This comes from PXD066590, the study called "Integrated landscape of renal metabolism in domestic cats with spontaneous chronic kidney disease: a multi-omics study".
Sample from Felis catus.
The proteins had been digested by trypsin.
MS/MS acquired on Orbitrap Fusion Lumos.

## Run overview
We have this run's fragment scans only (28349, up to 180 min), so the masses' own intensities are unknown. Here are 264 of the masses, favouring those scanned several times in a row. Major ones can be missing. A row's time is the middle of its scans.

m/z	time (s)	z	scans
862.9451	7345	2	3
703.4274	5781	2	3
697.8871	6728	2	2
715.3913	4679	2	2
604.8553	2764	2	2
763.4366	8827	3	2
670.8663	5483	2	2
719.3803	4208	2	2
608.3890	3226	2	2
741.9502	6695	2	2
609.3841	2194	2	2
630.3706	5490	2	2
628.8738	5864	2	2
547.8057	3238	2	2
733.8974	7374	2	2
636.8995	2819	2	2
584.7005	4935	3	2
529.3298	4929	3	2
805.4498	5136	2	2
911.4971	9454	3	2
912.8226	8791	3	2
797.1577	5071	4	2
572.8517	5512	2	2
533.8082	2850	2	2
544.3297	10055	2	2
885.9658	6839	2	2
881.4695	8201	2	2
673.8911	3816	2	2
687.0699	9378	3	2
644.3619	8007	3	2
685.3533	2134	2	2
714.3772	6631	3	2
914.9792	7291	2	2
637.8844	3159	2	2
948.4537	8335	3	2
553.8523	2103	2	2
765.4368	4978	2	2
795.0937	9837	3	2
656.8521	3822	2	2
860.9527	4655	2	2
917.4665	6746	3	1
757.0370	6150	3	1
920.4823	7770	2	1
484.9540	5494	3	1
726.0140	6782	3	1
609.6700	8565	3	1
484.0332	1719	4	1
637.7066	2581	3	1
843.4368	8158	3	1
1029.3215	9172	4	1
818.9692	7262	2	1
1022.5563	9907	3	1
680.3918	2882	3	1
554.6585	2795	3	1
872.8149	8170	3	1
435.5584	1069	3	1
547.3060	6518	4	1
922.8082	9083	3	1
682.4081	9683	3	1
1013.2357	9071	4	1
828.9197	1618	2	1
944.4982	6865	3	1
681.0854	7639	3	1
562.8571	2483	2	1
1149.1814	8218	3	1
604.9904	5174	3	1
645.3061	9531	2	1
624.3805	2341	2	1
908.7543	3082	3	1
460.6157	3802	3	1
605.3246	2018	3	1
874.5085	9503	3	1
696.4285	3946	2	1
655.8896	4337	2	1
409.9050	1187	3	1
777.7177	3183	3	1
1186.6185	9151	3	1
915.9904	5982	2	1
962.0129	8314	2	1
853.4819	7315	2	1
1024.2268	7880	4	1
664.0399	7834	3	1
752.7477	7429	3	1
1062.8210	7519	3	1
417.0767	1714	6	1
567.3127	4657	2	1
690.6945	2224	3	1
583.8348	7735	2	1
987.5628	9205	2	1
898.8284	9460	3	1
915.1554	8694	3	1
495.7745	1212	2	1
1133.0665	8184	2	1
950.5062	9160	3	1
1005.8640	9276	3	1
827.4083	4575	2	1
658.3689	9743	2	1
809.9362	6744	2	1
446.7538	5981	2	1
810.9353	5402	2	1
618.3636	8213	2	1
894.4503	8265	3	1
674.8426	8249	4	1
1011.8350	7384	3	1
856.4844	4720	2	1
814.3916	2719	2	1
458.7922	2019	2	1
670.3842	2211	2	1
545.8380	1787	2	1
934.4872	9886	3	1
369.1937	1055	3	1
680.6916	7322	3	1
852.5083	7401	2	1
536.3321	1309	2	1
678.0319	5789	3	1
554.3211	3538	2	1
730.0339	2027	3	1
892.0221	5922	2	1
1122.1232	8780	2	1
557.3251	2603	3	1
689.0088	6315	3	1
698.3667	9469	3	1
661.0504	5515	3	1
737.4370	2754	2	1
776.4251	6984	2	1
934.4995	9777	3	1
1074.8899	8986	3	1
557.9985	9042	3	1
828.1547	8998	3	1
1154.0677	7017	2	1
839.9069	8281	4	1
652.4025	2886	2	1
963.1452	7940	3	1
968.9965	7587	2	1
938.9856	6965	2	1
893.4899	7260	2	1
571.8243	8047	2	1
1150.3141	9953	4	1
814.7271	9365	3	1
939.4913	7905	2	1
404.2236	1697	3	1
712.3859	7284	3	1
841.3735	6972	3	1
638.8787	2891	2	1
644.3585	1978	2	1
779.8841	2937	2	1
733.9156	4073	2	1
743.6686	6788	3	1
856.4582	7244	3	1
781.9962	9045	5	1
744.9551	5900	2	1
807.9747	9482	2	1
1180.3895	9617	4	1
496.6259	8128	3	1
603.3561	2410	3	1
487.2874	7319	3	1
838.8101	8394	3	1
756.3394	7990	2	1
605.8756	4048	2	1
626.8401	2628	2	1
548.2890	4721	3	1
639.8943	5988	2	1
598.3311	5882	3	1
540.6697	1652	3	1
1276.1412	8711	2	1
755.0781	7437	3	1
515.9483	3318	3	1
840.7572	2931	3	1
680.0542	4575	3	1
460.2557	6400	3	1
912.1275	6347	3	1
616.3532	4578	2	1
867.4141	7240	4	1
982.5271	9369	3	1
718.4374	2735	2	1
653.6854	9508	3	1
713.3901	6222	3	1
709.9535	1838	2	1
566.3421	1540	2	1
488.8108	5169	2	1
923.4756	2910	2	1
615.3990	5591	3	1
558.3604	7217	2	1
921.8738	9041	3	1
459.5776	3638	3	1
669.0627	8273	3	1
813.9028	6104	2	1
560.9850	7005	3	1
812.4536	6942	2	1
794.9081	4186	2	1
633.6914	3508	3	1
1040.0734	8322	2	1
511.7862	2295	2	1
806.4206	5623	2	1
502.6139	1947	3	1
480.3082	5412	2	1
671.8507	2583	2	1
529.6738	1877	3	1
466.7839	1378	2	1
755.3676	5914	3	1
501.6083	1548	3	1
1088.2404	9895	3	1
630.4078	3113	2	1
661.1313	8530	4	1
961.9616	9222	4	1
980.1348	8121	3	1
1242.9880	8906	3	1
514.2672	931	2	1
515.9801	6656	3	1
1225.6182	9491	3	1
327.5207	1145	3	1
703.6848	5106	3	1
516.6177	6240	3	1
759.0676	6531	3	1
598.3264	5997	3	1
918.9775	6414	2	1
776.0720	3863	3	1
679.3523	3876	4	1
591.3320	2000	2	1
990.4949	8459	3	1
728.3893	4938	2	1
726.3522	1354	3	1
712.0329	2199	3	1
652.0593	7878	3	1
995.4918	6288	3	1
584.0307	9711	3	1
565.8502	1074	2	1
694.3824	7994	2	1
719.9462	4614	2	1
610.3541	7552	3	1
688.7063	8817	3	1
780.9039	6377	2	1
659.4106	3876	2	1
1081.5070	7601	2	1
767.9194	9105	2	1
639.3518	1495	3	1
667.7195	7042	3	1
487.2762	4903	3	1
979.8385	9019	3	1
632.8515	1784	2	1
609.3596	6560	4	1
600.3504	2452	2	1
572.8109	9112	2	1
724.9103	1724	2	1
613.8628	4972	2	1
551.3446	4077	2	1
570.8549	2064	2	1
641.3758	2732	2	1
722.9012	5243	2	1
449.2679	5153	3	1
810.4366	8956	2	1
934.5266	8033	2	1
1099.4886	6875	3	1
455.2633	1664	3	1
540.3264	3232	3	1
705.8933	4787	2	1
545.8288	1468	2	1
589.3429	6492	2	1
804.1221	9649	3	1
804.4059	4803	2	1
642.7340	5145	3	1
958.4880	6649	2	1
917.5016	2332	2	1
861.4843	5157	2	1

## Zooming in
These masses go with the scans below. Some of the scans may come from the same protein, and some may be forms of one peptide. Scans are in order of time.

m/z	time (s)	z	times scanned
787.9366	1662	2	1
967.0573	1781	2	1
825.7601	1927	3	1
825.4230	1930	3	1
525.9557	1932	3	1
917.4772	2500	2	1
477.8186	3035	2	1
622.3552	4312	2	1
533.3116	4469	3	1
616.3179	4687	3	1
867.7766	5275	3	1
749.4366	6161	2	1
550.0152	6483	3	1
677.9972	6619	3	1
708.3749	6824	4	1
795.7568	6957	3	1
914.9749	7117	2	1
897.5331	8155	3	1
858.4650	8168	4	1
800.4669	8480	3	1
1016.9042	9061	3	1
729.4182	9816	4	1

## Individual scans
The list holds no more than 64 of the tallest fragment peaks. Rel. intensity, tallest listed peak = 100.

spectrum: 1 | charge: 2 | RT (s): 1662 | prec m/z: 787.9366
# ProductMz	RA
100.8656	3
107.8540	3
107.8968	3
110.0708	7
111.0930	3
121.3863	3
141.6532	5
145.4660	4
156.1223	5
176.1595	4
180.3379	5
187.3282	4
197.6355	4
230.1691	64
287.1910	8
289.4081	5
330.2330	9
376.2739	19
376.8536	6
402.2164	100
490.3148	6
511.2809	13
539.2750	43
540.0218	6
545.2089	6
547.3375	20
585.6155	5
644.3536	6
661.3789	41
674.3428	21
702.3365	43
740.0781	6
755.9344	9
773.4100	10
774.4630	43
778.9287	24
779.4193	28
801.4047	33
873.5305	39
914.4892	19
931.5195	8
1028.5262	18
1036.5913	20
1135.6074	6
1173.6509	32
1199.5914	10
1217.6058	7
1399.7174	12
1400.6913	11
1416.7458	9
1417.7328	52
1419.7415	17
Rank 1: [TMT6plex]-GDHYVLNGNK[TMT6plex]
Estimated probability: 0.99
Source protein: Isovaleryl-CoA dehydrogenase, mitochondrial (IVD, A0ABI7Y7Z3)
Ion assignments: {"402.2164": "b2", "230.1691": "whole tag", "774.4630": "y5", "702.3365": "b4", "539.2750": "b3", "661.3789": "y4", "873.5305": "y6", "801.4047": "b5", "1173.6509": "y8", "779.4193": "parent-17^2", "778.9287": "parent-18^2", "674.3428": "a4", "547.3375": "y3", "1036.5913": "y7", "376.2739": "y1", "914.4892": "b6", "1028.5262": "b7", "511.2809": "a3", "773.4100": "a5", "1199.5914": "b9", "287.1910": "b1", "110.0708": "imm(H)", "644.3536": "y4-17", "490.3148": "y2"}

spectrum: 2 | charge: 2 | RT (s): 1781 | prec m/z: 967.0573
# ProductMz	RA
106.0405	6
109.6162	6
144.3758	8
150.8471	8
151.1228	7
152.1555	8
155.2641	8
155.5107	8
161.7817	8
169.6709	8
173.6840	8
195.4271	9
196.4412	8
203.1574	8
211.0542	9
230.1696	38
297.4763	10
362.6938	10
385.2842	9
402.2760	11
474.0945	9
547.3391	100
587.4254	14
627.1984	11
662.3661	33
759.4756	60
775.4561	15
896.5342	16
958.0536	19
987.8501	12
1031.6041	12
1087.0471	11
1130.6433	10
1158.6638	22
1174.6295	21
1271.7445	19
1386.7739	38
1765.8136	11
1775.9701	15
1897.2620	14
Rank 1: [TMT6plex]-K[TMT6plex]GDHYVLN[Deamidated]GNK[TMT6plex]
Estimated probability: 0.99
Source protein: Isovaleryl-CoA dehydrogenase, mitochondrial (IVD, A0ABI7Y7Z3)
Ion assignments: {"547.3391": "y3", "759.4756": "b3", "230.1696": "whole tag", "1386.7739": "b8", "662.3661": "y4", "1158.6638": "b6", "1174.6295": "y8", "958.0536": "parent-18^2", "1271.7445": "b7", "896.5342": "b4", "775.4561": "y5", "587.4254": "b1"}

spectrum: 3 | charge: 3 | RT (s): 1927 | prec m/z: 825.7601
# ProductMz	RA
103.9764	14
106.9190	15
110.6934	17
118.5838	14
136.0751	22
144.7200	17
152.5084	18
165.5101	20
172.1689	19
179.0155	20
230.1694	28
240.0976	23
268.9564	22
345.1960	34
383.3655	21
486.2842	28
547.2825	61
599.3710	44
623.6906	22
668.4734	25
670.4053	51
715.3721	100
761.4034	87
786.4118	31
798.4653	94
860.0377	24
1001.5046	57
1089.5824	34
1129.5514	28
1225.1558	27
Rank 1: [TMT6plex]-QQLAQYQQQQSQAPAPSTSR selected as M+1
Estimated probability: 0.99
Source protein: Pre-mRNA-splicing regulator WTAP (WTAP, A0ABI7Z3W3)
Ion assignments: {"715.3721": "y7", "798.4653": "b5", "547.2825": "y5", "1001.5046": "y10", "670.4053": "b4", "599.3710": "b3", "1089.5824": "b7", "786.4118": "y8", "230.1694": "whole tag", "1129.5514": "y11", "486.2842": "b2", "136.0751": "imm(Y)"}

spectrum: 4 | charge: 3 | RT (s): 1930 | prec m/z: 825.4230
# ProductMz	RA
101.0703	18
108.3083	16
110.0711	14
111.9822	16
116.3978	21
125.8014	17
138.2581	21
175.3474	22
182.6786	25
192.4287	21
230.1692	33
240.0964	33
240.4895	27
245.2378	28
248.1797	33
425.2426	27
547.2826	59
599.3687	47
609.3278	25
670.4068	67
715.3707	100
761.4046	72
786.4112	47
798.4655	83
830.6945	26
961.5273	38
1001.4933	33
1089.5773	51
Rank 1: [TMT6plex]-QQLAQYQQQQSQAPAPSTSR
Estimated probability: 0.90
Source protein: Pre-mRNA-splicing regulator WTAP (WTAP, A0ABI7Z3W3)
Ion assignments: {"715.3707": "y7", "798.4655": "b5", "670.4068": "b4", "547.2826": "y5", "1089.5773": "b7", "786.4112": "y8", "599.3687": "b3", "961.5273": "b6", "1001.4933": "y10", "230.1692": "whole tag", "101.0703": "imm(Q)"}

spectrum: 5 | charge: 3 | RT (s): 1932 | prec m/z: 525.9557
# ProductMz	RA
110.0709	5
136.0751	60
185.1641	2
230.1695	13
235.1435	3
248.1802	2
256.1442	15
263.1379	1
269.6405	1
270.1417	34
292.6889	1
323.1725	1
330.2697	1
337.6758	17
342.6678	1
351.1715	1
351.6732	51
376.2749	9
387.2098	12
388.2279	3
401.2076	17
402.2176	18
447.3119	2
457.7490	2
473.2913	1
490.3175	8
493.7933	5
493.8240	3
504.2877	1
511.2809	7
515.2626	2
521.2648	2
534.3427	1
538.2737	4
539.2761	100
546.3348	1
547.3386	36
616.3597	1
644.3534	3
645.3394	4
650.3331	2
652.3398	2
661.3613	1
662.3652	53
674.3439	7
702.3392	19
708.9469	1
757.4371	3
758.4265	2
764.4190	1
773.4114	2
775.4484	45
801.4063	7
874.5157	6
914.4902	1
Relative to scan 1, the neutral mass is about 0.99 Da heavier. The peaks in common include that scan's b2, b3, b4, b5, b6, y1, y2 and y3. Shifted by that mass: that scan's y4 to 662.3652, y5 to 775.4484, y6 to 874.5157.
Rank 1: [TMT6plex]-GDHYVLN[Deamidated]GNK[TMT6plex]
Estimated probability: 0.99
Source protein: Isovaleryl-CoA dehydrogenase, mitochondrial (IVD, A0ABI7Y7Z3)
Ion assignments: {"539.2761": "b3", "136.0751": "imm(Y)", "662.3652": "y4", "351.6732": "b4^2", "775.4484": "y5", "547.3386": "y3", "270.1417": "b3^2", "702.3392": "b4", "402.2176": "b2", "401.2076": "b5^2", "230.1695": "whole tag", "376.2749": "y1", "490.3175": "y2", "511.2809": "a3", "674.3439": "a4", "801.4063": "b5", "874.5157": "y6", "110.0709": "imm(H)", "645.3394": "y9^2", "235.1435": "internal YV-28", "644.3534": "y4-18", "388.2279": "y5^2", "515.2626": "b7^2", "521.2648": "b3-18", "457.7490": "b6^2", "773.4114": "a5", "758.4265": "y5-17", "473.2913": "y2-17", "342.6678": "b4-18^2", "263.1379": "internal YV", "323.1725": "y4-17^2", "914.4902": "b6"}

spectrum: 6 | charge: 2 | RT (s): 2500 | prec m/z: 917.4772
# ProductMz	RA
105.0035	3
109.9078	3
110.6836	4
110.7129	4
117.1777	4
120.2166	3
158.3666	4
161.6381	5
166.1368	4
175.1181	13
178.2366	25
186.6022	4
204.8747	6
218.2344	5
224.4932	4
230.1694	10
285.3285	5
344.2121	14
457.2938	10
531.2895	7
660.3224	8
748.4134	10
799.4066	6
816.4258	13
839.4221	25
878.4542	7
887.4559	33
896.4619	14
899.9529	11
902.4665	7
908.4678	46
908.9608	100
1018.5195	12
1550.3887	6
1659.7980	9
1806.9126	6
Rank 1: [TMT6plex]-NLGFSPGDREENIR selected as M+1
Estimated probability: 0.99
Source protein: 3'-phosphoadenosine 5'-phosphosulfate synthase 2 (PAPSS2, A0ABI7WD07)
Ion assignments: {"908.4678": "parent-17^2", "344.2121": "b1", "175.1181": "y1", "816.4258": "y6", "457.2938": "b2", "748.4134": "b5", "230.1694": "whole tag", "660.3224": "y5", "531.2895": "y4", "799.4066": "y6-17"}

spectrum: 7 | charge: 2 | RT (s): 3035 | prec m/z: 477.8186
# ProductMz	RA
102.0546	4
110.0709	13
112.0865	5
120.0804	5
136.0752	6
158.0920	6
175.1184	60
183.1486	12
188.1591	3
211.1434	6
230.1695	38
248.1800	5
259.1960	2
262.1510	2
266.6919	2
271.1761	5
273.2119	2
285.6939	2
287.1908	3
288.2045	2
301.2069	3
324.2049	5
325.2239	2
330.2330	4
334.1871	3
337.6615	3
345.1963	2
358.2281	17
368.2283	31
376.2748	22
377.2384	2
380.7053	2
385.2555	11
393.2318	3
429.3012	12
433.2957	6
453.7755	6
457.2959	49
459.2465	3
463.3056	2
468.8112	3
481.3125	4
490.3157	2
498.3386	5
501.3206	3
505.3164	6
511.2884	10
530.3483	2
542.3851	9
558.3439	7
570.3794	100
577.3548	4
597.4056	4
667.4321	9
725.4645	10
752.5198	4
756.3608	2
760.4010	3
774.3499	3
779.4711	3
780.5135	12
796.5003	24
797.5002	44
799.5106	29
Rank 1: [TMT6plex]-GAVLPIR
Estimated probability: 0.85
Competing matches: anything else [0.15]
Source protein: S-adenosylmethionine synthase (MAT2A, A0ABI7W138)
Ion assignments: {"570.3794": "b4", "175.1184": "y1", "457.2959": "b3", "230.1695": "whole tag", "368.2283": "y3-17", "358.2281": "b2", "429.3012": "a3", "780.5135": "b6", "183.1486": "internal LP-28", "385.2555": "y3", "542.3851": "a4", "667.4321": "b5", "158.0920": "y1-17", "211.1434": "internal LP", "498.3386": "y4", "271.1761": "y2-17", "112.0865": "imm(R-17)", "481.3125": "y4-17", "597.4056": "y5", "752.5198": "a6", "330.2330": "a2", "287.1908": "b1", "468.8112": "parent-18^2", "259.1960": "a1", "288.2045": "y2"}

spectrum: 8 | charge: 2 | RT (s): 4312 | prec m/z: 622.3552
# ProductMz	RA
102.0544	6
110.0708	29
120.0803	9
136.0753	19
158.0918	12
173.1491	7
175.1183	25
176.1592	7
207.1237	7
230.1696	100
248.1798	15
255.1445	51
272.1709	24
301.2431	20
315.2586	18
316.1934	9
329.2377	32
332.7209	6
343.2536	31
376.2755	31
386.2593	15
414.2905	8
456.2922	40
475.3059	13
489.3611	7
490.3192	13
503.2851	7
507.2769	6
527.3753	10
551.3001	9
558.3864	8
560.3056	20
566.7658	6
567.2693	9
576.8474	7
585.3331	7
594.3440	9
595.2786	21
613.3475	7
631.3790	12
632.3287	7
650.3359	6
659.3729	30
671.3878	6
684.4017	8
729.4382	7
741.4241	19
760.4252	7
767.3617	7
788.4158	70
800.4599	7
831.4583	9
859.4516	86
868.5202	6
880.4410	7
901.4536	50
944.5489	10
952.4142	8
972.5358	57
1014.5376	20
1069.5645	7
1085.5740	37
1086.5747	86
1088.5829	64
Rank 1: [TMT6plex]-LC[Carbamidomethyl]GVEALPR
Estimated probability: 0.99
Source protein: Phosphatidic acid phosphatase type 2/haloperoxidase domain-containing protein (SGPP1, A0ABI7ZJA2)
Ion assignments: {"230.1696": "whole tag", "859.4516": "b6", "788.4158": "b5", "972.5358": "b7", "255.1445": "y2-17", "901.4536": "y8", "456.2922": "y4", "343.2536": "b1", "659.3729": "b4", "175.1183": "y1", "272.1709": "y2", "560.3056": "b3", "741.4241": "y7", "315.2586": "a1", "631.3790": "a4", "158.0918": "y1-17", "831.4583": "a6", "684.4017": "y6", "503.2851": "b2", "585.3331": "y5", "613.3475": "parent-18^2", "760.4252": "a5", "102.0544": "imm(E)"}

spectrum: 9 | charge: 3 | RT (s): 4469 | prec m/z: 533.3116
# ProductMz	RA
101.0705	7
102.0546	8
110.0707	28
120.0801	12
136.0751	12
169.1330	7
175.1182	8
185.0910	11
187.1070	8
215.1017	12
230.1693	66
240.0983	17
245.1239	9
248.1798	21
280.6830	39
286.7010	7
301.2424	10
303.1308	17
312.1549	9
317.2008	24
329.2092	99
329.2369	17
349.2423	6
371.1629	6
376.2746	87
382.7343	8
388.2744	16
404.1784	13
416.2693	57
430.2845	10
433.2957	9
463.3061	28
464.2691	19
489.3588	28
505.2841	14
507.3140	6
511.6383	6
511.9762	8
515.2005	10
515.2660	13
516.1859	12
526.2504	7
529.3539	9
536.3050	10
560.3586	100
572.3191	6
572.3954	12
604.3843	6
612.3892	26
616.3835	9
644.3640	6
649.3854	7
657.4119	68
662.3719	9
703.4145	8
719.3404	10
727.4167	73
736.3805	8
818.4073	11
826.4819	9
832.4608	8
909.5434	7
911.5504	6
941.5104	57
Rank 1: [TMT6plex]-SVPVDVDPPSK[TMT6plex]
Estimated probability: 0.99
Source protein: RRM domain-containing protein (SART3, A0ABI8A6E9)
Ion assignments: {"560.3586": "y3", "329.2092": "y4^2", "376.2746": "y1", "727.4167": "b5", "657.4119": "y4", "230.1693": "whole tag", "941.5104": "b7", "416.2693": "b2", "280.6830": "y3^2", "463.3061": "y2", "612.3892": "b4", "317.2008": "b1", "388.2744": "a2", "215.1017": "internal VD", "185.0910": "internal PS", "312.1549": "internal PVD", "826.4819": "b6", "187.1070": "internal VD-28", "526.2504": "internal PVDVD"}

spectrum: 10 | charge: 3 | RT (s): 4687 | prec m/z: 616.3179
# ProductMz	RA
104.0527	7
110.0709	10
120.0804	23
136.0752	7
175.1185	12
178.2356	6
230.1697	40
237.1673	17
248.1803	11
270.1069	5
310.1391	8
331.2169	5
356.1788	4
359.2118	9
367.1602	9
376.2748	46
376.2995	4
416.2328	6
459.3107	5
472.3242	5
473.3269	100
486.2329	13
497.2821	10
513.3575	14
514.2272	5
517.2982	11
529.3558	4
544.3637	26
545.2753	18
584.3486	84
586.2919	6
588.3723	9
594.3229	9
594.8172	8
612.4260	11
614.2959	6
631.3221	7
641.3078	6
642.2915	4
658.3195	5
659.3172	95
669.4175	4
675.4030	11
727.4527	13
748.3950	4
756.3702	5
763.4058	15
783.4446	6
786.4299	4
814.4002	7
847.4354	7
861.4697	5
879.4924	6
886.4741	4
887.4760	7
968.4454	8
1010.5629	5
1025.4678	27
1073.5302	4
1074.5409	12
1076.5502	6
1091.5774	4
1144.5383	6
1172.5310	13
Rank 1: [TMT6plex]-EGENPPDGFMAPK[TMT6plex]
Estimated probability: 0.99
Source protein: 3'-phosphoadenosine 5'-phosphosulfate synthase 2 (PAPSS2, A0ABI7WD07)
Ion assignments: {"473.3269": "y2", "659.3172": "b4", "376.2748": "y1", "230.1697": "whole tag", "1025.4678": "b8", "544.3637": "y3", "120.0804": "imm(F)", "545.2753": "b3", "237.1673": "y2^2", "1172.5310": "b9", "1074.5409": "y8-17", "675.4030": "y4", "359.2118": "b1", "367.1602": "internal PPDG", "594.8172": "y9^2", "968.4454": "b7", "310.1391": "internal PPD", "631.3221": "a4", "104.0527": "imm(M)", "879.4924": "y6", "1144.5383": "a9", "641.3078": "b4-18", "416.2328": "b2", "331.2169": "a1", "514.2272": "internal PPDGF", "756.3702": "b5", "270.1069": "internal PDG", "1091.5774": "y8", "642.2915": "b4-17"}

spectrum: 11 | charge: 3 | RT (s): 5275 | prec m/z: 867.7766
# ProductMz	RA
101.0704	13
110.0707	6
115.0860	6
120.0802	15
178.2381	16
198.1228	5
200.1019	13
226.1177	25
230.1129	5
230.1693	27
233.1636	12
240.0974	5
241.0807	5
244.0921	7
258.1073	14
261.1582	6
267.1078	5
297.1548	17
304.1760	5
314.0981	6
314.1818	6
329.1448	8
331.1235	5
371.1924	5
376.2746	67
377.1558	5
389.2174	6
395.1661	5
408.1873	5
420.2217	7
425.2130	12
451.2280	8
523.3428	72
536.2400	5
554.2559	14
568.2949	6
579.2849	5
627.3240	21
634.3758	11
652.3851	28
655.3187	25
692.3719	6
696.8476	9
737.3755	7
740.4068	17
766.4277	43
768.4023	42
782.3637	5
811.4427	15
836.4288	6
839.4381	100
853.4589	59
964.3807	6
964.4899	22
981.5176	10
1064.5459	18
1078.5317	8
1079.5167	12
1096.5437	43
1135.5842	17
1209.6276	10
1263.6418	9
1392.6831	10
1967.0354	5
Rank 1: FLQEHLAPQAQEIDQSNEFK[TMT6plex]
Estimated probability: 0.99
Source protein: Isovaleryl-CoA dehydrogenase, mitochondrial (IVD, A0ABI7Y7Z3)
Ion assignments: {"839.4381": "b7", "523.3428": "y2", "376.2746": "y1", "853.4589": "y5", "766.4277": "y4", "1096.5437": "y7", "768.4023": "b6", "652.3851": "y3", "230.1693": "whole tag", "655.3187": "b5", "226.1177": "internal PQ", "964.4899": "y6-17", "627.3240": "a5", "1064.5459": "b9", "1135.5842": "b10", "740.4068": "a6", "297.1548": "internal APQ", "811.4427": "a7", "120.0802": "imm(F)", "258.1073": "internal QE", "554.2559": "internal PQAQE", "101.0704": "imm(Q)", "200.1019": "internal QA", "233.1636": "a2", "425.2130": "internal PQAQ", "1079.5167": "y7-17", "634.3758": "y3-18", "981.5176": "y6", "1209.6276": "y8", "1392.6831": "b12", "1263.6418": "b11", "696.8476": "b12^2", "329.1448": "internal AQE", "451.2280": "internal EHLA", "1078.5317": "y7-18", "244.0921": "internal DQ", "420.2217": "b7^2", "568.2949": "b10^2", "110.0707": "imm(H)", "836.4288": "y5-17", "389.2174": "b3", "261.1582": "b2", "395.1661": "internal QEH", "240.0974": "internal QE-18", "371.1924": "internal LQE", "198.1228": "internal PQ-28", "331.1235": "internal DQS", "230.1129": "internal QE-28", "267.1078": "internal EH", "377.1558": "internal QEH-18"}

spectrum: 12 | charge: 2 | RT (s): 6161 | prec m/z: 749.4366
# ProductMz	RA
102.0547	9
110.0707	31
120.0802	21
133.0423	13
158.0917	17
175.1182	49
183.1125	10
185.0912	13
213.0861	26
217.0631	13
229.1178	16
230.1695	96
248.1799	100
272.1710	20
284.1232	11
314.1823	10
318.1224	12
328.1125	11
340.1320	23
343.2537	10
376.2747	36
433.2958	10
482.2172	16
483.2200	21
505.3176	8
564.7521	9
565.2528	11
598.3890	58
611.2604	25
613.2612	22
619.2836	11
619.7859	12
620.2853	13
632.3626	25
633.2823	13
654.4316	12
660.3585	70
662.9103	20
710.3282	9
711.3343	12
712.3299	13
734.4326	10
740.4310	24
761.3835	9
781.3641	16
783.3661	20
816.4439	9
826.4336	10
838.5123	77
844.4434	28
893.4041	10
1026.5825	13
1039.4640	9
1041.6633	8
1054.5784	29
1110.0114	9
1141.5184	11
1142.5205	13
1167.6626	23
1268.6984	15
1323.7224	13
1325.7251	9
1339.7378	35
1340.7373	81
Rank 1: unknown

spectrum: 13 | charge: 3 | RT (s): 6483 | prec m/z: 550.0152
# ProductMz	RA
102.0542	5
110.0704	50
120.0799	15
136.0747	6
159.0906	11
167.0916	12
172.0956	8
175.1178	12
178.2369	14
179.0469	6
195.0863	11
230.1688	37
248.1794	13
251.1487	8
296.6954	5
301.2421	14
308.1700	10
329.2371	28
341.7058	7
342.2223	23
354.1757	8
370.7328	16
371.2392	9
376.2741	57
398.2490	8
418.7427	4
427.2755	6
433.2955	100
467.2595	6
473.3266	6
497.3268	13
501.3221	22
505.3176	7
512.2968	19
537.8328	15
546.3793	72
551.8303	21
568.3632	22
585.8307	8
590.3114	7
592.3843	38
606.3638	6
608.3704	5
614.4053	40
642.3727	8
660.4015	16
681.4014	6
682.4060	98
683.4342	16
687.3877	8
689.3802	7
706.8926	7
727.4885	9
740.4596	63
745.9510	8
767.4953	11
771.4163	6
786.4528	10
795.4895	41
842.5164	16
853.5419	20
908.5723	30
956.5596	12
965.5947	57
Rank 1: [TMT6plex]-VPAANILGHLGK[TMT6plex]
Estimated probability: 0.99
Source protein: Isovaleryl-CoA dehydrogenase, mitochondrial (IVD, A0ABI7Y7Z3)
Ion assignments: {"433.2955": "y2", "682.4060": "b5", "546.3793": "y3", "740.4596": "y5", "965.5947": "b8", "376.2741": "y1", "110.0704": "imm(H)", "795.4895": "b6", "230.1688": "whole tag", "908.5723": "b7", "329.2371": "b1", "342.2223": "y4^2", "568.3632": "b4", "551.8303": "b9^2", "853.5419": "y6", "370.7328": "y5^2", "683.4342": "y4", "660.4015": "y11^2", "301.2421": "a1", "497.3268": "b3", "167.0916": "internal GH-28", "767.4953": "a6", "195.0863": "internal GH", "308.1700": "internal LGH", "354.1757": "internal PAAN", "251.1487": "internal HL", "467.2595": "internal PAANI", "427.2755": "y6^2", "608.3704": "b10^2"}

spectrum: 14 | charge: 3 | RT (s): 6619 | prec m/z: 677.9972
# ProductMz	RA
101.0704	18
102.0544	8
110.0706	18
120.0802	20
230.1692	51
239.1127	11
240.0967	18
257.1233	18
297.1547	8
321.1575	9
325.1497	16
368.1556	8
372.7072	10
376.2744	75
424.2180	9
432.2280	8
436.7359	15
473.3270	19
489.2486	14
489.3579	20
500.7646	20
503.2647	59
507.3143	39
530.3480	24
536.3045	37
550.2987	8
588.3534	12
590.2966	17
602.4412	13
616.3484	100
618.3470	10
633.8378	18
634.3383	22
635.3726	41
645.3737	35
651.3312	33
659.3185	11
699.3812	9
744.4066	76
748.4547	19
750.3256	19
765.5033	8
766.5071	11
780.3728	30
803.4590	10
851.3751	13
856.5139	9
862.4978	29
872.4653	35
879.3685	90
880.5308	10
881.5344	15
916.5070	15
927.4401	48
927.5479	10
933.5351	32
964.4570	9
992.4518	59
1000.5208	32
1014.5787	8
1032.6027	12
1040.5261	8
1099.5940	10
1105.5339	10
Rank 1: [TMT6plex]-GSN[Deamidated]TC[Carbamidomethyl]ELIFEDC[Carbamidomethyl]K[TMT6plex]
Estimated probability: 0.95
Source protein: Isovaleryl-CoA dehydrogenase, mitochondrial (IVD, A0ABI7Y7Z3)
Ion assignments: {"879.3685": "b6", "376.2744": "y1", "992.4518": "b7", "230.1692": "whole tag", "927.4401": "y5", "536.3045": "y2", "651.3312": "y3", "780.3728": "y4", "120.0802": "imm(F)", "750.3256": "b5", "590.2966": "b4", "489.2486": "b3", "851.3751": "a6", "1105.5339": "b8", "964.4570": "a7", "1040.5261": "y6", "102.0544": "imm(E)"}

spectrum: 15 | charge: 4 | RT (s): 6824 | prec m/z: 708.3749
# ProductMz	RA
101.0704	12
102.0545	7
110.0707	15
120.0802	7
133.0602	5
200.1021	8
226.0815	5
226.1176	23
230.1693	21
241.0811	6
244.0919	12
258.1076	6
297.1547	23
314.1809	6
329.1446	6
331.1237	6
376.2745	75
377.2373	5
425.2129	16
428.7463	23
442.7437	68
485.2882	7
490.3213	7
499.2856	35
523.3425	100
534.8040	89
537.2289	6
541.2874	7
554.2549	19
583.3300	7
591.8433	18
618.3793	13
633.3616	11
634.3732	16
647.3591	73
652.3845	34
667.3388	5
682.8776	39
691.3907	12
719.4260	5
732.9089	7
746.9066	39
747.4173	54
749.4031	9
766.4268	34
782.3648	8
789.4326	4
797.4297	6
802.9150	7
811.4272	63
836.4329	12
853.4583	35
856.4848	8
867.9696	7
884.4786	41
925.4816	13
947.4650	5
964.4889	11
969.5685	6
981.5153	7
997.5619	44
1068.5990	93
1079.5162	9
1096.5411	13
Against scan 11, this peptide measures about 229.16 Da heavier. Shared peaks include scan 11's y1, y2, y3, y4, y5, y6 and y7. Shifted by that mass: scan 11's b2 to 490.3213, b3 to 618.3793, b5 to 884.4786, b6 to 997.5619, b7 to 1068.5990.
Rank 1: [TMT6plex]-FLQEHLAPQAQEIDQSNEFK[TMT6plex]
Estimated probability: 0.99
Source protein: Isovaleryl-CoA dehydrogenase, mitochondrial (IVD, A0ABI7Y7Z3)
Ion assignments: {"523.3425": "y2", "1068.5990": "b7", "534.8040": "b7^2", "376.2745": "y1", "647.3591": "b9^2", "442.7437": "b5^2", "811.4272": "b12^2", "747.4173": "b4", "997.5619": "b6", "884.4786": "b5", "746.9066": "b11^2", "682.8776": "b10^2", "853.4583": "y5", "499.2856": "b6^2", "766.4268": "y4", "652.3845": "y3", "226.1176": "internal PQ", "297.1547": "internal APQ", "230.1693": "whole tag", "554.2549": "internal PQAQE", "425.2129": "internal PQAQ", "634.3732": "y3-18", "110.0707": "imm(H)", "925.4816": "b14^2", "1096.5411": "y7", "618.3793": "b3", "101.0704": "imm(Q)", "244.0919": "internal DQ", "836.4329": "y5-17", "964.4889": "y6-17", "749.4031": "y4-17", "1079.5162": "y7-17", "856.4848": "a5", "200.1021": "internal QA", "102.0545": "imm(E)", "867.9696": "b13^2", "981.5153": "y6", "583.3300": "b8^2", "490.3213": "b2", "120.0802": "imm(F)", "802.9150": "b12-17^2", "258.1076": "internal QE", "331.1237": "internal DQS", "969.5685": "a6", "329.1446": "internal AQE", "377.2373": "b1", "719.4260": "a4", "667.3388": "internal PQAQEI"}

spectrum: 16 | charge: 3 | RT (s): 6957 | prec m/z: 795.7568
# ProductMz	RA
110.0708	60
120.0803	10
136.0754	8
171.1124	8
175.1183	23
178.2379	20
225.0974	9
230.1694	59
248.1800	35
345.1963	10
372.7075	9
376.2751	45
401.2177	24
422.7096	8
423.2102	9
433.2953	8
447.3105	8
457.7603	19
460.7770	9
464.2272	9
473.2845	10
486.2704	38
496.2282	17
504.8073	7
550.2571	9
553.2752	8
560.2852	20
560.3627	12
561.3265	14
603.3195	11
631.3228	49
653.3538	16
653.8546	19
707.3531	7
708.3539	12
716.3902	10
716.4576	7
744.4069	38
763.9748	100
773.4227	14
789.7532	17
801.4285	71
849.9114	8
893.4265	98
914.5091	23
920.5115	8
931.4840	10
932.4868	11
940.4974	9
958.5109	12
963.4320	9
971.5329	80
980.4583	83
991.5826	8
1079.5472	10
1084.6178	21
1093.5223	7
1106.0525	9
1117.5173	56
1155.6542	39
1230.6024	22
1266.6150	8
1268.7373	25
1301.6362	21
Rank 1: [TMT6plex]-DSGAALGLGIALHSPC[Carbamidomethyl]YAQVR
Estimated probability: 0.99
Source protein: Glucose-6-phosphatase (G6PC3, A0ABI7WRE9)
Ion assignments: {"893.4265": "y7", "980.4583": "y8", "971.5329": "b9", "801.4285": "b7", "110.0708": "imm(H)", "230.1694": "whole tag", "1117.5173": "y9", "631.3228": "b5", "1155.6542": "b11", "744.4069": "b6", "1268.7373": "b12", "914.5091": "b8", "175.1183": "y1", "1230.6024": "y10", "1301.6362": "y11", "1084.6178": "b10", "560.2852": "b4", "789.7532": "parent-18^3", "473.2845": "y4", "345.1963": "b1", "963.4320": "y8-17", "225.0974": "internal HS", "940.4974": "y18-17^2", "550.2571": "y9-18^2", "136.0754": "imm(Y)", "171.1124": "internal LG"}

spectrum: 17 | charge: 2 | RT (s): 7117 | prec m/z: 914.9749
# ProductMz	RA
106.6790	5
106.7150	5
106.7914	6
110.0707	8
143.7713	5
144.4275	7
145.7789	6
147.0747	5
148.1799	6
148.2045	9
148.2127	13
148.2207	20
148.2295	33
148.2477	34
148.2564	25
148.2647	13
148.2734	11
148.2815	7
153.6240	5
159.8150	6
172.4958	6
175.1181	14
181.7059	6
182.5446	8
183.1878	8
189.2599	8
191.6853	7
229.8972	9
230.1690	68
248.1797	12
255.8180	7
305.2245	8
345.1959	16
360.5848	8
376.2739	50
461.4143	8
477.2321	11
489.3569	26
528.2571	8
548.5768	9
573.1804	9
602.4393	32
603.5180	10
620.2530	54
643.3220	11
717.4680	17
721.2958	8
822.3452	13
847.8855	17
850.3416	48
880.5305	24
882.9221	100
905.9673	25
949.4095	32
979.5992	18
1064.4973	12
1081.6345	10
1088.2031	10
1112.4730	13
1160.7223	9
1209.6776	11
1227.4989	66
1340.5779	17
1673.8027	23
Rank 1: [TMT6plex]-DC[Carbamidomethyl]DTEVYDIIK[TMT6plex]
Estimated probability: 0.99
Source protein: Serine hydroxymethyltransferase (SHMT1, A0ABI7XTY9)
Ion assignments: {"230.1690": "whole tag", "1227.4989": "b8", "620.2530": "b3", "376.2739": "y1", "850.3416": "b5", "602.4393": "y3", "949.4095": "b6", "489.3569": "y2", "905.9673": "parent-18^2", "880.5305": "y5", "979.5992": "y6", "717.4680": "y4", "1340.5779": "b9", "345.1959": "b1", "822.3452": "a5", "1112.4730": "b7", "477.2321": "a2", "1209.6776": "y8", "721.2958": "b4"}

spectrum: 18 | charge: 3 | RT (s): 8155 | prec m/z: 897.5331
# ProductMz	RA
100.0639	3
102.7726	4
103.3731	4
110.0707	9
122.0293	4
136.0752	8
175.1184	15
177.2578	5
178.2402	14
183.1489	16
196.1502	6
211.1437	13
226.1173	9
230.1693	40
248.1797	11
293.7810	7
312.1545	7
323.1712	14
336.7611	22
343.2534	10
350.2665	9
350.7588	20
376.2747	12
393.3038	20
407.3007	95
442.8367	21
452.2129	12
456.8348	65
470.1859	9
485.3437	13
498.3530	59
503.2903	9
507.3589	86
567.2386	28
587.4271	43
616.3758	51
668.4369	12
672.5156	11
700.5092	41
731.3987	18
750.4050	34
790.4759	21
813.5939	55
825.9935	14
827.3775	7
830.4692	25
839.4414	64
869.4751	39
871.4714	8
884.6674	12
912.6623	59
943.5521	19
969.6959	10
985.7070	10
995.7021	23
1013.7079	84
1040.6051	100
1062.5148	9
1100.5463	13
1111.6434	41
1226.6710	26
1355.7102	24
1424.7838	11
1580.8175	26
Rank 1: [TMT6plex]-K[TMT6plex]ILVTPPQEDAPLVDITNIR
Estimated probability: 0.99
Source protein: Transketolase (TKT, A0ABI7YVR3)
Ion assignments: {"1040.6051": "y9", "407.3007": "b3^2", "507.3589": "b5^2", "1013.7079": "b5", "456.8348": "b4^2", "839.4414": "y15^2", "498.3530": "b5-18^2", "912.6623": "b4", "813.5939": "b3", "616.3758": "y5", "587.4271": "b1", "1111.6434": "y10", "700.5092": "b2", "230.1693": "whole tag", "567.2386": "internal PPQED", "1580.8175": "y14", "1226.6710": "y11", "830.4692": "y7", "1355.7102": "y12", "995.7021": "b5-18", "790.4759": "b10^2", "350.7588": "b2^2", "943.5521": "y8", "731.3987": "y6", "183.1489": "internal PL-28", "175.1184": "y1", "825.9935": "b11^2", "323.1712": "internal PPQ", "211.1437": "internal PL", "884.6674": "a4", "668.4369": "b8^2", "452.2129": "internal PPQE", "672.5156": "a2", "503.2903": "y4", "226.1173": "internal PQ", "470.1859": "internal PQED"}

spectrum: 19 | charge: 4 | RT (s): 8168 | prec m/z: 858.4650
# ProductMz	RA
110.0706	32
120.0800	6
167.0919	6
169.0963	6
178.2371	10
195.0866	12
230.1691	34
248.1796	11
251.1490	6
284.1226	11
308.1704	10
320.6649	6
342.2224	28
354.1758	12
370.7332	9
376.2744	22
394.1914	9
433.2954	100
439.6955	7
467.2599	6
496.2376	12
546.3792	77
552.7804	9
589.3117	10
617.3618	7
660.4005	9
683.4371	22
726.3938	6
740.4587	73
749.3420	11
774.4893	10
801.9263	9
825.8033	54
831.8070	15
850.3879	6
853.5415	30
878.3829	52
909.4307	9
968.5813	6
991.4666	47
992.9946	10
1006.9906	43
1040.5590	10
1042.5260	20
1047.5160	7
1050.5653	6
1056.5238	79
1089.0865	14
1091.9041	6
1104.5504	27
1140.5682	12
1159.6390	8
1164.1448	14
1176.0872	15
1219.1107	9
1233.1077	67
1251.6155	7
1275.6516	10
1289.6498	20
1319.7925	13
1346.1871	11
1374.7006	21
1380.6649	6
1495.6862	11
Against scan 13, the neutral mass is about 1782.81 Da heavier. Recurring here: scan 13's y2, y3, y4, y4^2, y5, y5^2, y6 and y11^2.
Rank 1: [TMT6plex]-GSNTC[Carbamidomethyl]ELIFEDC[Carbamidomethyl]K[TMT6plex]VPAANILGHLGK[TMT6plex]
Estimated probability: 0.99
Source protein: Isovaleryl-CoA dehydrogenase, mitochondrial (IVD, A0ABI7Y7Z3)
Ion assignments: {"433.2954": "y2", "1056.5238": "b14^2", "546.3792": "y3", "740.4587": "y5", "1233.1077": "b18^2", "878.3829": "b6", "991.4666": "b7", "1006.9906": "b13^2", "230.1691": "whole tag", "110.0706": "imm(H)", "853.5415": "y6", "342.2224": "y4^2", "1104.5504": "b8", "683.4371": "y4", "376.2744": "y1", "1374.7006": "b21^2", "1289.6498": "b19^2", "1176.0872": "b17^2", "1164.1448": "y17^2", "1319.7925": "y11", "1140.5682": "b16^2", "354.1758": "internal PAAN", "195.0866": "internal GH", "749.3420": "b5", "1346.1871": "b20^2", "1495.6862": "b11", "589.3117": "b4", "308.1704": "internal LGH", "370.7332": "y5^2", "660.4005": "y11^2", "1047.5160": "b14-18^2", "617.3618": "internal C[Carbamidomethyl]K[TMT6plex]V", "1251.6155": "b9", "968.5813": "y14^2", "120.0800": "imm(F)", "467.2599": "internal PAANI", "251.1490": "internal HL", "850.3879": "a6", "169.0963": "internal PA", "1380.6649": "b10", "167.0919": "internal GH-28"}

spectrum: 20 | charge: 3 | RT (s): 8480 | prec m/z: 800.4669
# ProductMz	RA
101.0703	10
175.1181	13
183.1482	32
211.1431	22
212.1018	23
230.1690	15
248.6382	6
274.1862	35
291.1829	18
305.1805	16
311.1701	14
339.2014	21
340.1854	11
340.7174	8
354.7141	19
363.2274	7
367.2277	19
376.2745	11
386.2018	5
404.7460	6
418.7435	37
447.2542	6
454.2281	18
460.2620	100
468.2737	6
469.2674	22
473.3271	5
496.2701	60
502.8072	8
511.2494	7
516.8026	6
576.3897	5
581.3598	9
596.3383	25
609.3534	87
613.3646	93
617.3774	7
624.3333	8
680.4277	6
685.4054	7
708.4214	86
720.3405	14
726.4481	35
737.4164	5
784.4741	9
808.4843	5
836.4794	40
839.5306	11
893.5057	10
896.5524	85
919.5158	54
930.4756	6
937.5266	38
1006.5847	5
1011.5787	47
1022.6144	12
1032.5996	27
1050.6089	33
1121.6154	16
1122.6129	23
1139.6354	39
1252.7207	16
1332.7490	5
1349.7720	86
Rank 1: [TMT6plex]-HEIVQTLPLQDGLIPLEVR
Estimated probability: 0.99
Source protein: Methanethiol oxidase (SELENBP1, A0ABI7Z859)
Ion assignments: {"460.2620": "b6-18^2", "613.3646": "y5", "609.3534": "b3", "708.4214": "b4", "1349.7720": "y12", "896.5524": "y8", "496.2701": "b2", "919.5158": "b6-18", "1011.5787": "y9", "836.4794": "b5", "1139.6354": "y10", "937.5266": "b6", "418.7435": "b5^2", "274.1862": "y2", "726.4481": "y6", "1050.6089": "b7", "183.1482": "internal LP-28", "1032.5996": "b7-18", "596.3383": "y5-17", "1122.6129": "y10-17", "211.1431": "internal LP", "469.2674": "b6^2", "339.2014": "internal PLQ", "367.2277": "b1", "354.7141": "b4^2", "454.2281": "internal PLQD", "305.1805": "b3^2", "1252.7207": "y11", "230.1690": "whole tag", "175.1181": "y1", "1022.6144": "a7", "839.5306": "y7", "340.1854": "internal PLE", "101.0703": "imm(Q)", "581.3598": "a3", "624.3333": "internal PLQDGL", "511.2494": "internal PLQDG", "248.6382": "b2^2", "680.4277": "a4", "516.8026": "b7-18^2", "468.2737": "a2", "808.4843": "a5", "1332.7490": "y12-17", "386.2018": "y3-17"}

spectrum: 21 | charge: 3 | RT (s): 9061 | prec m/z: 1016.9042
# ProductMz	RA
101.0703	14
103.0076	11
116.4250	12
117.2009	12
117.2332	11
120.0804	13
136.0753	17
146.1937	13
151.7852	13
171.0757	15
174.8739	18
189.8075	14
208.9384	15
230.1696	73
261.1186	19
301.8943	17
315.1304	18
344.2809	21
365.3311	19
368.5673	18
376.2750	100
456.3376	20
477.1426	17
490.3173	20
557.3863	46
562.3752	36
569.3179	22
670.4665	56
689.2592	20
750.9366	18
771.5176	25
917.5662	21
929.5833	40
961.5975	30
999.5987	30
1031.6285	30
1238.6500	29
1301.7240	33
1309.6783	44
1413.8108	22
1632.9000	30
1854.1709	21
Rank 1: no reliable match

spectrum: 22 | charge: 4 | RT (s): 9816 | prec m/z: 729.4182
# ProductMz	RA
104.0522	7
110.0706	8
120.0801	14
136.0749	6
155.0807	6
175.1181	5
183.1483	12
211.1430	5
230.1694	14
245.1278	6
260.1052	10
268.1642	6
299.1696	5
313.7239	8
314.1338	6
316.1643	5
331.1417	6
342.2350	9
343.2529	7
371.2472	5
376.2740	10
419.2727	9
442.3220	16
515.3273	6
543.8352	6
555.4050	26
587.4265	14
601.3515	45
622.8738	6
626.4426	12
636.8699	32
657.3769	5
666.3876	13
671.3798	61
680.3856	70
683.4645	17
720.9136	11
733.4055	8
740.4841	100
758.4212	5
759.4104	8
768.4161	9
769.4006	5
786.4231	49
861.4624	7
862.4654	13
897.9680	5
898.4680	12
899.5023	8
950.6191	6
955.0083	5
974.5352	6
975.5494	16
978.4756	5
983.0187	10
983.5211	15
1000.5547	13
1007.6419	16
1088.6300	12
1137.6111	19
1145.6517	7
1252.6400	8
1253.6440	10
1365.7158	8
Rank 1: [TMT6plex]-LVLAGGPLGLMQAVLDHTIPYLHTR
Estimated probability: 0.99
Source protein: Isovaleryl-CoA dehydrogenase, mitochondrial (IVD, A0ABI7Y7Z3)
Ion assignments: {"740.4841": "b6", "786.4231": "y6", "555.4050": "b3", "1137.6111": "y9", "683.4645": "b5", "1007.6419": "b9", "442.3220": "b2", "983.5211": "y8-17", "230.1694": "whole tag", "1000.5547": "y8", "626.4426": "b4", "183.1483": "internal PL-28", "260.1052": "internal MQ", "1253.6440": "y10 iso1", "983.0187": "y17^2", "768.4161": "y13^2", "899.5023": "y7", "1252.6400": "y10", "759.4104": "y13-18^2", "110.0706": "imm(H)", "1365.7158": "y11", "104.0522": "imm(M)", "343.2529": "b1", "331.1417": "internal MQA", "136.0749": "imm(Y)", "950.6191": "b8", "155.0807": "internal GP", "268.1642": "internal GPL", "175.1181": "y1", "769.4006": "y6-17", "897.9680": "y15^2", "299.1696": "internal QAV", "211.1430": "internal PL"}

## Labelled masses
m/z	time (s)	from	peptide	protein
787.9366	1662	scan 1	[TMT6plex]-GDHYVLNGNK[TMT6plex]	IVD
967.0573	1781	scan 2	[TMT6plex]-K[TMT6plex]GDHYVLN[Deamidated]GNK[TMT6plex]	IVD
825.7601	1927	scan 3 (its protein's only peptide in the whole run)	[TMT6plex]-QQLAQYQQQQSQAPAPSTSR selected as M+1	WTAP (rests on one peptide)
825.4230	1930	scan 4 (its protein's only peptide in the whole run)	[TMT6plex]-QQLAQYQQQQSQAPAPSTSR	WTAP (rests on one peptide)
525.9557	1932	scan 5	[TMT6plex]-GDHYVLN[Deamidated]GNK[TMT6plex]	IVD
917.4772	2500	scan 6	[TMT6plex]-NLGFSPGDREENIR selected as M+1	PAPSS2
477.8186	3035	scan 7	[TMT6plex]-GAVLPIR	MAT2A
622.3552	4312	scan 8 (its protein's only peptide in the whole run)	[TMT6plex]-LC[Carbamidomethyl]GVEALPR	SGPP1 (rests on one peptide)
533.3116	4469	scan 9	[TMT6plex]-SVPVDVDPPSK[TMT6plex]	SART3
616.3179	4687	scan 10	[TMT6plex]-EGENPPDGFMAPK[TMT6plex]	PAPSS2
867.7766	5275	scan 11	FLQEHLAPQAQEIDQSNEFK[TMT6plex]	IVD
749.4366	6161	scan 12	unlabelled	-
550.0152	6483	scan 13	[TMT6plex]-VPAANILGHLGK[TMT6plex]	IVD
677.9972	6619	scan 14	[TMT6plex]-GSN[Deamidated]TC[Carbamidomethyl]ELIFEDC[Carbamidomethyl]K[TMT6plex]	IVD
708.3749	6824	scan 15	[TMT6plex]-FLQEHLAPQAQEIDQSNEFK[TMT6plex]	IVD
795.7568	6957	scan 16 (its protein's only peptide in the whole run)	[TMT6plex]-DSGAALGLGIALHSPC[Carbamidomethyl]YAQVR	G6PC3 (rests on one peptide)
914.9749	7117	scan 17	[TMT6plex]-DC[Carbamidomethyl]DTEVYDIIK[TMT6plex]	SHMT1
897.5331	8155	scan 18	[TMT6plex]-K[TMT6plex]ILVTPPQEDAPLVDITNIR	TKT
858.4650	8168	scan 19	[TMT6plex]-GSNTC[Carbamidomethyl]ELIFEDC[Carbamidomethyl]K[TMT6plex]VPAANILGHLGK[TMT6plex]	IVD
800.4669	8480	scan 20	[TMT6plex]-HEIVQTLPLQDGLIPLEVR	SELENBP1
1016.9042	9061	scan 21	unlabelled	-
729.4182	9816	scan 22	[TMT6plex]-LVLAGGPLGLMQAVLDHTIPYLHTR	IVD

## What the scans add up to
- Scans 1, 2, 5, 11, 13, 14, 15, 19 and 22: 7 peptides of Isovaleryl-CoA dehydrogenase, mitochondrial (IVD, A0ABI7Y7Z3). These scans cover residues 62-81, 189-199, 253-277 and 291-315 of its 429 residues.
- Scans 6 and 10: 2 peptides of 3'-phosphoadenosine 5'-phosphosulfate synthase 2 (PAPSS2, A0ABI7WD07). These scans cover residues 99-112 and 598-610 of its 626 residues.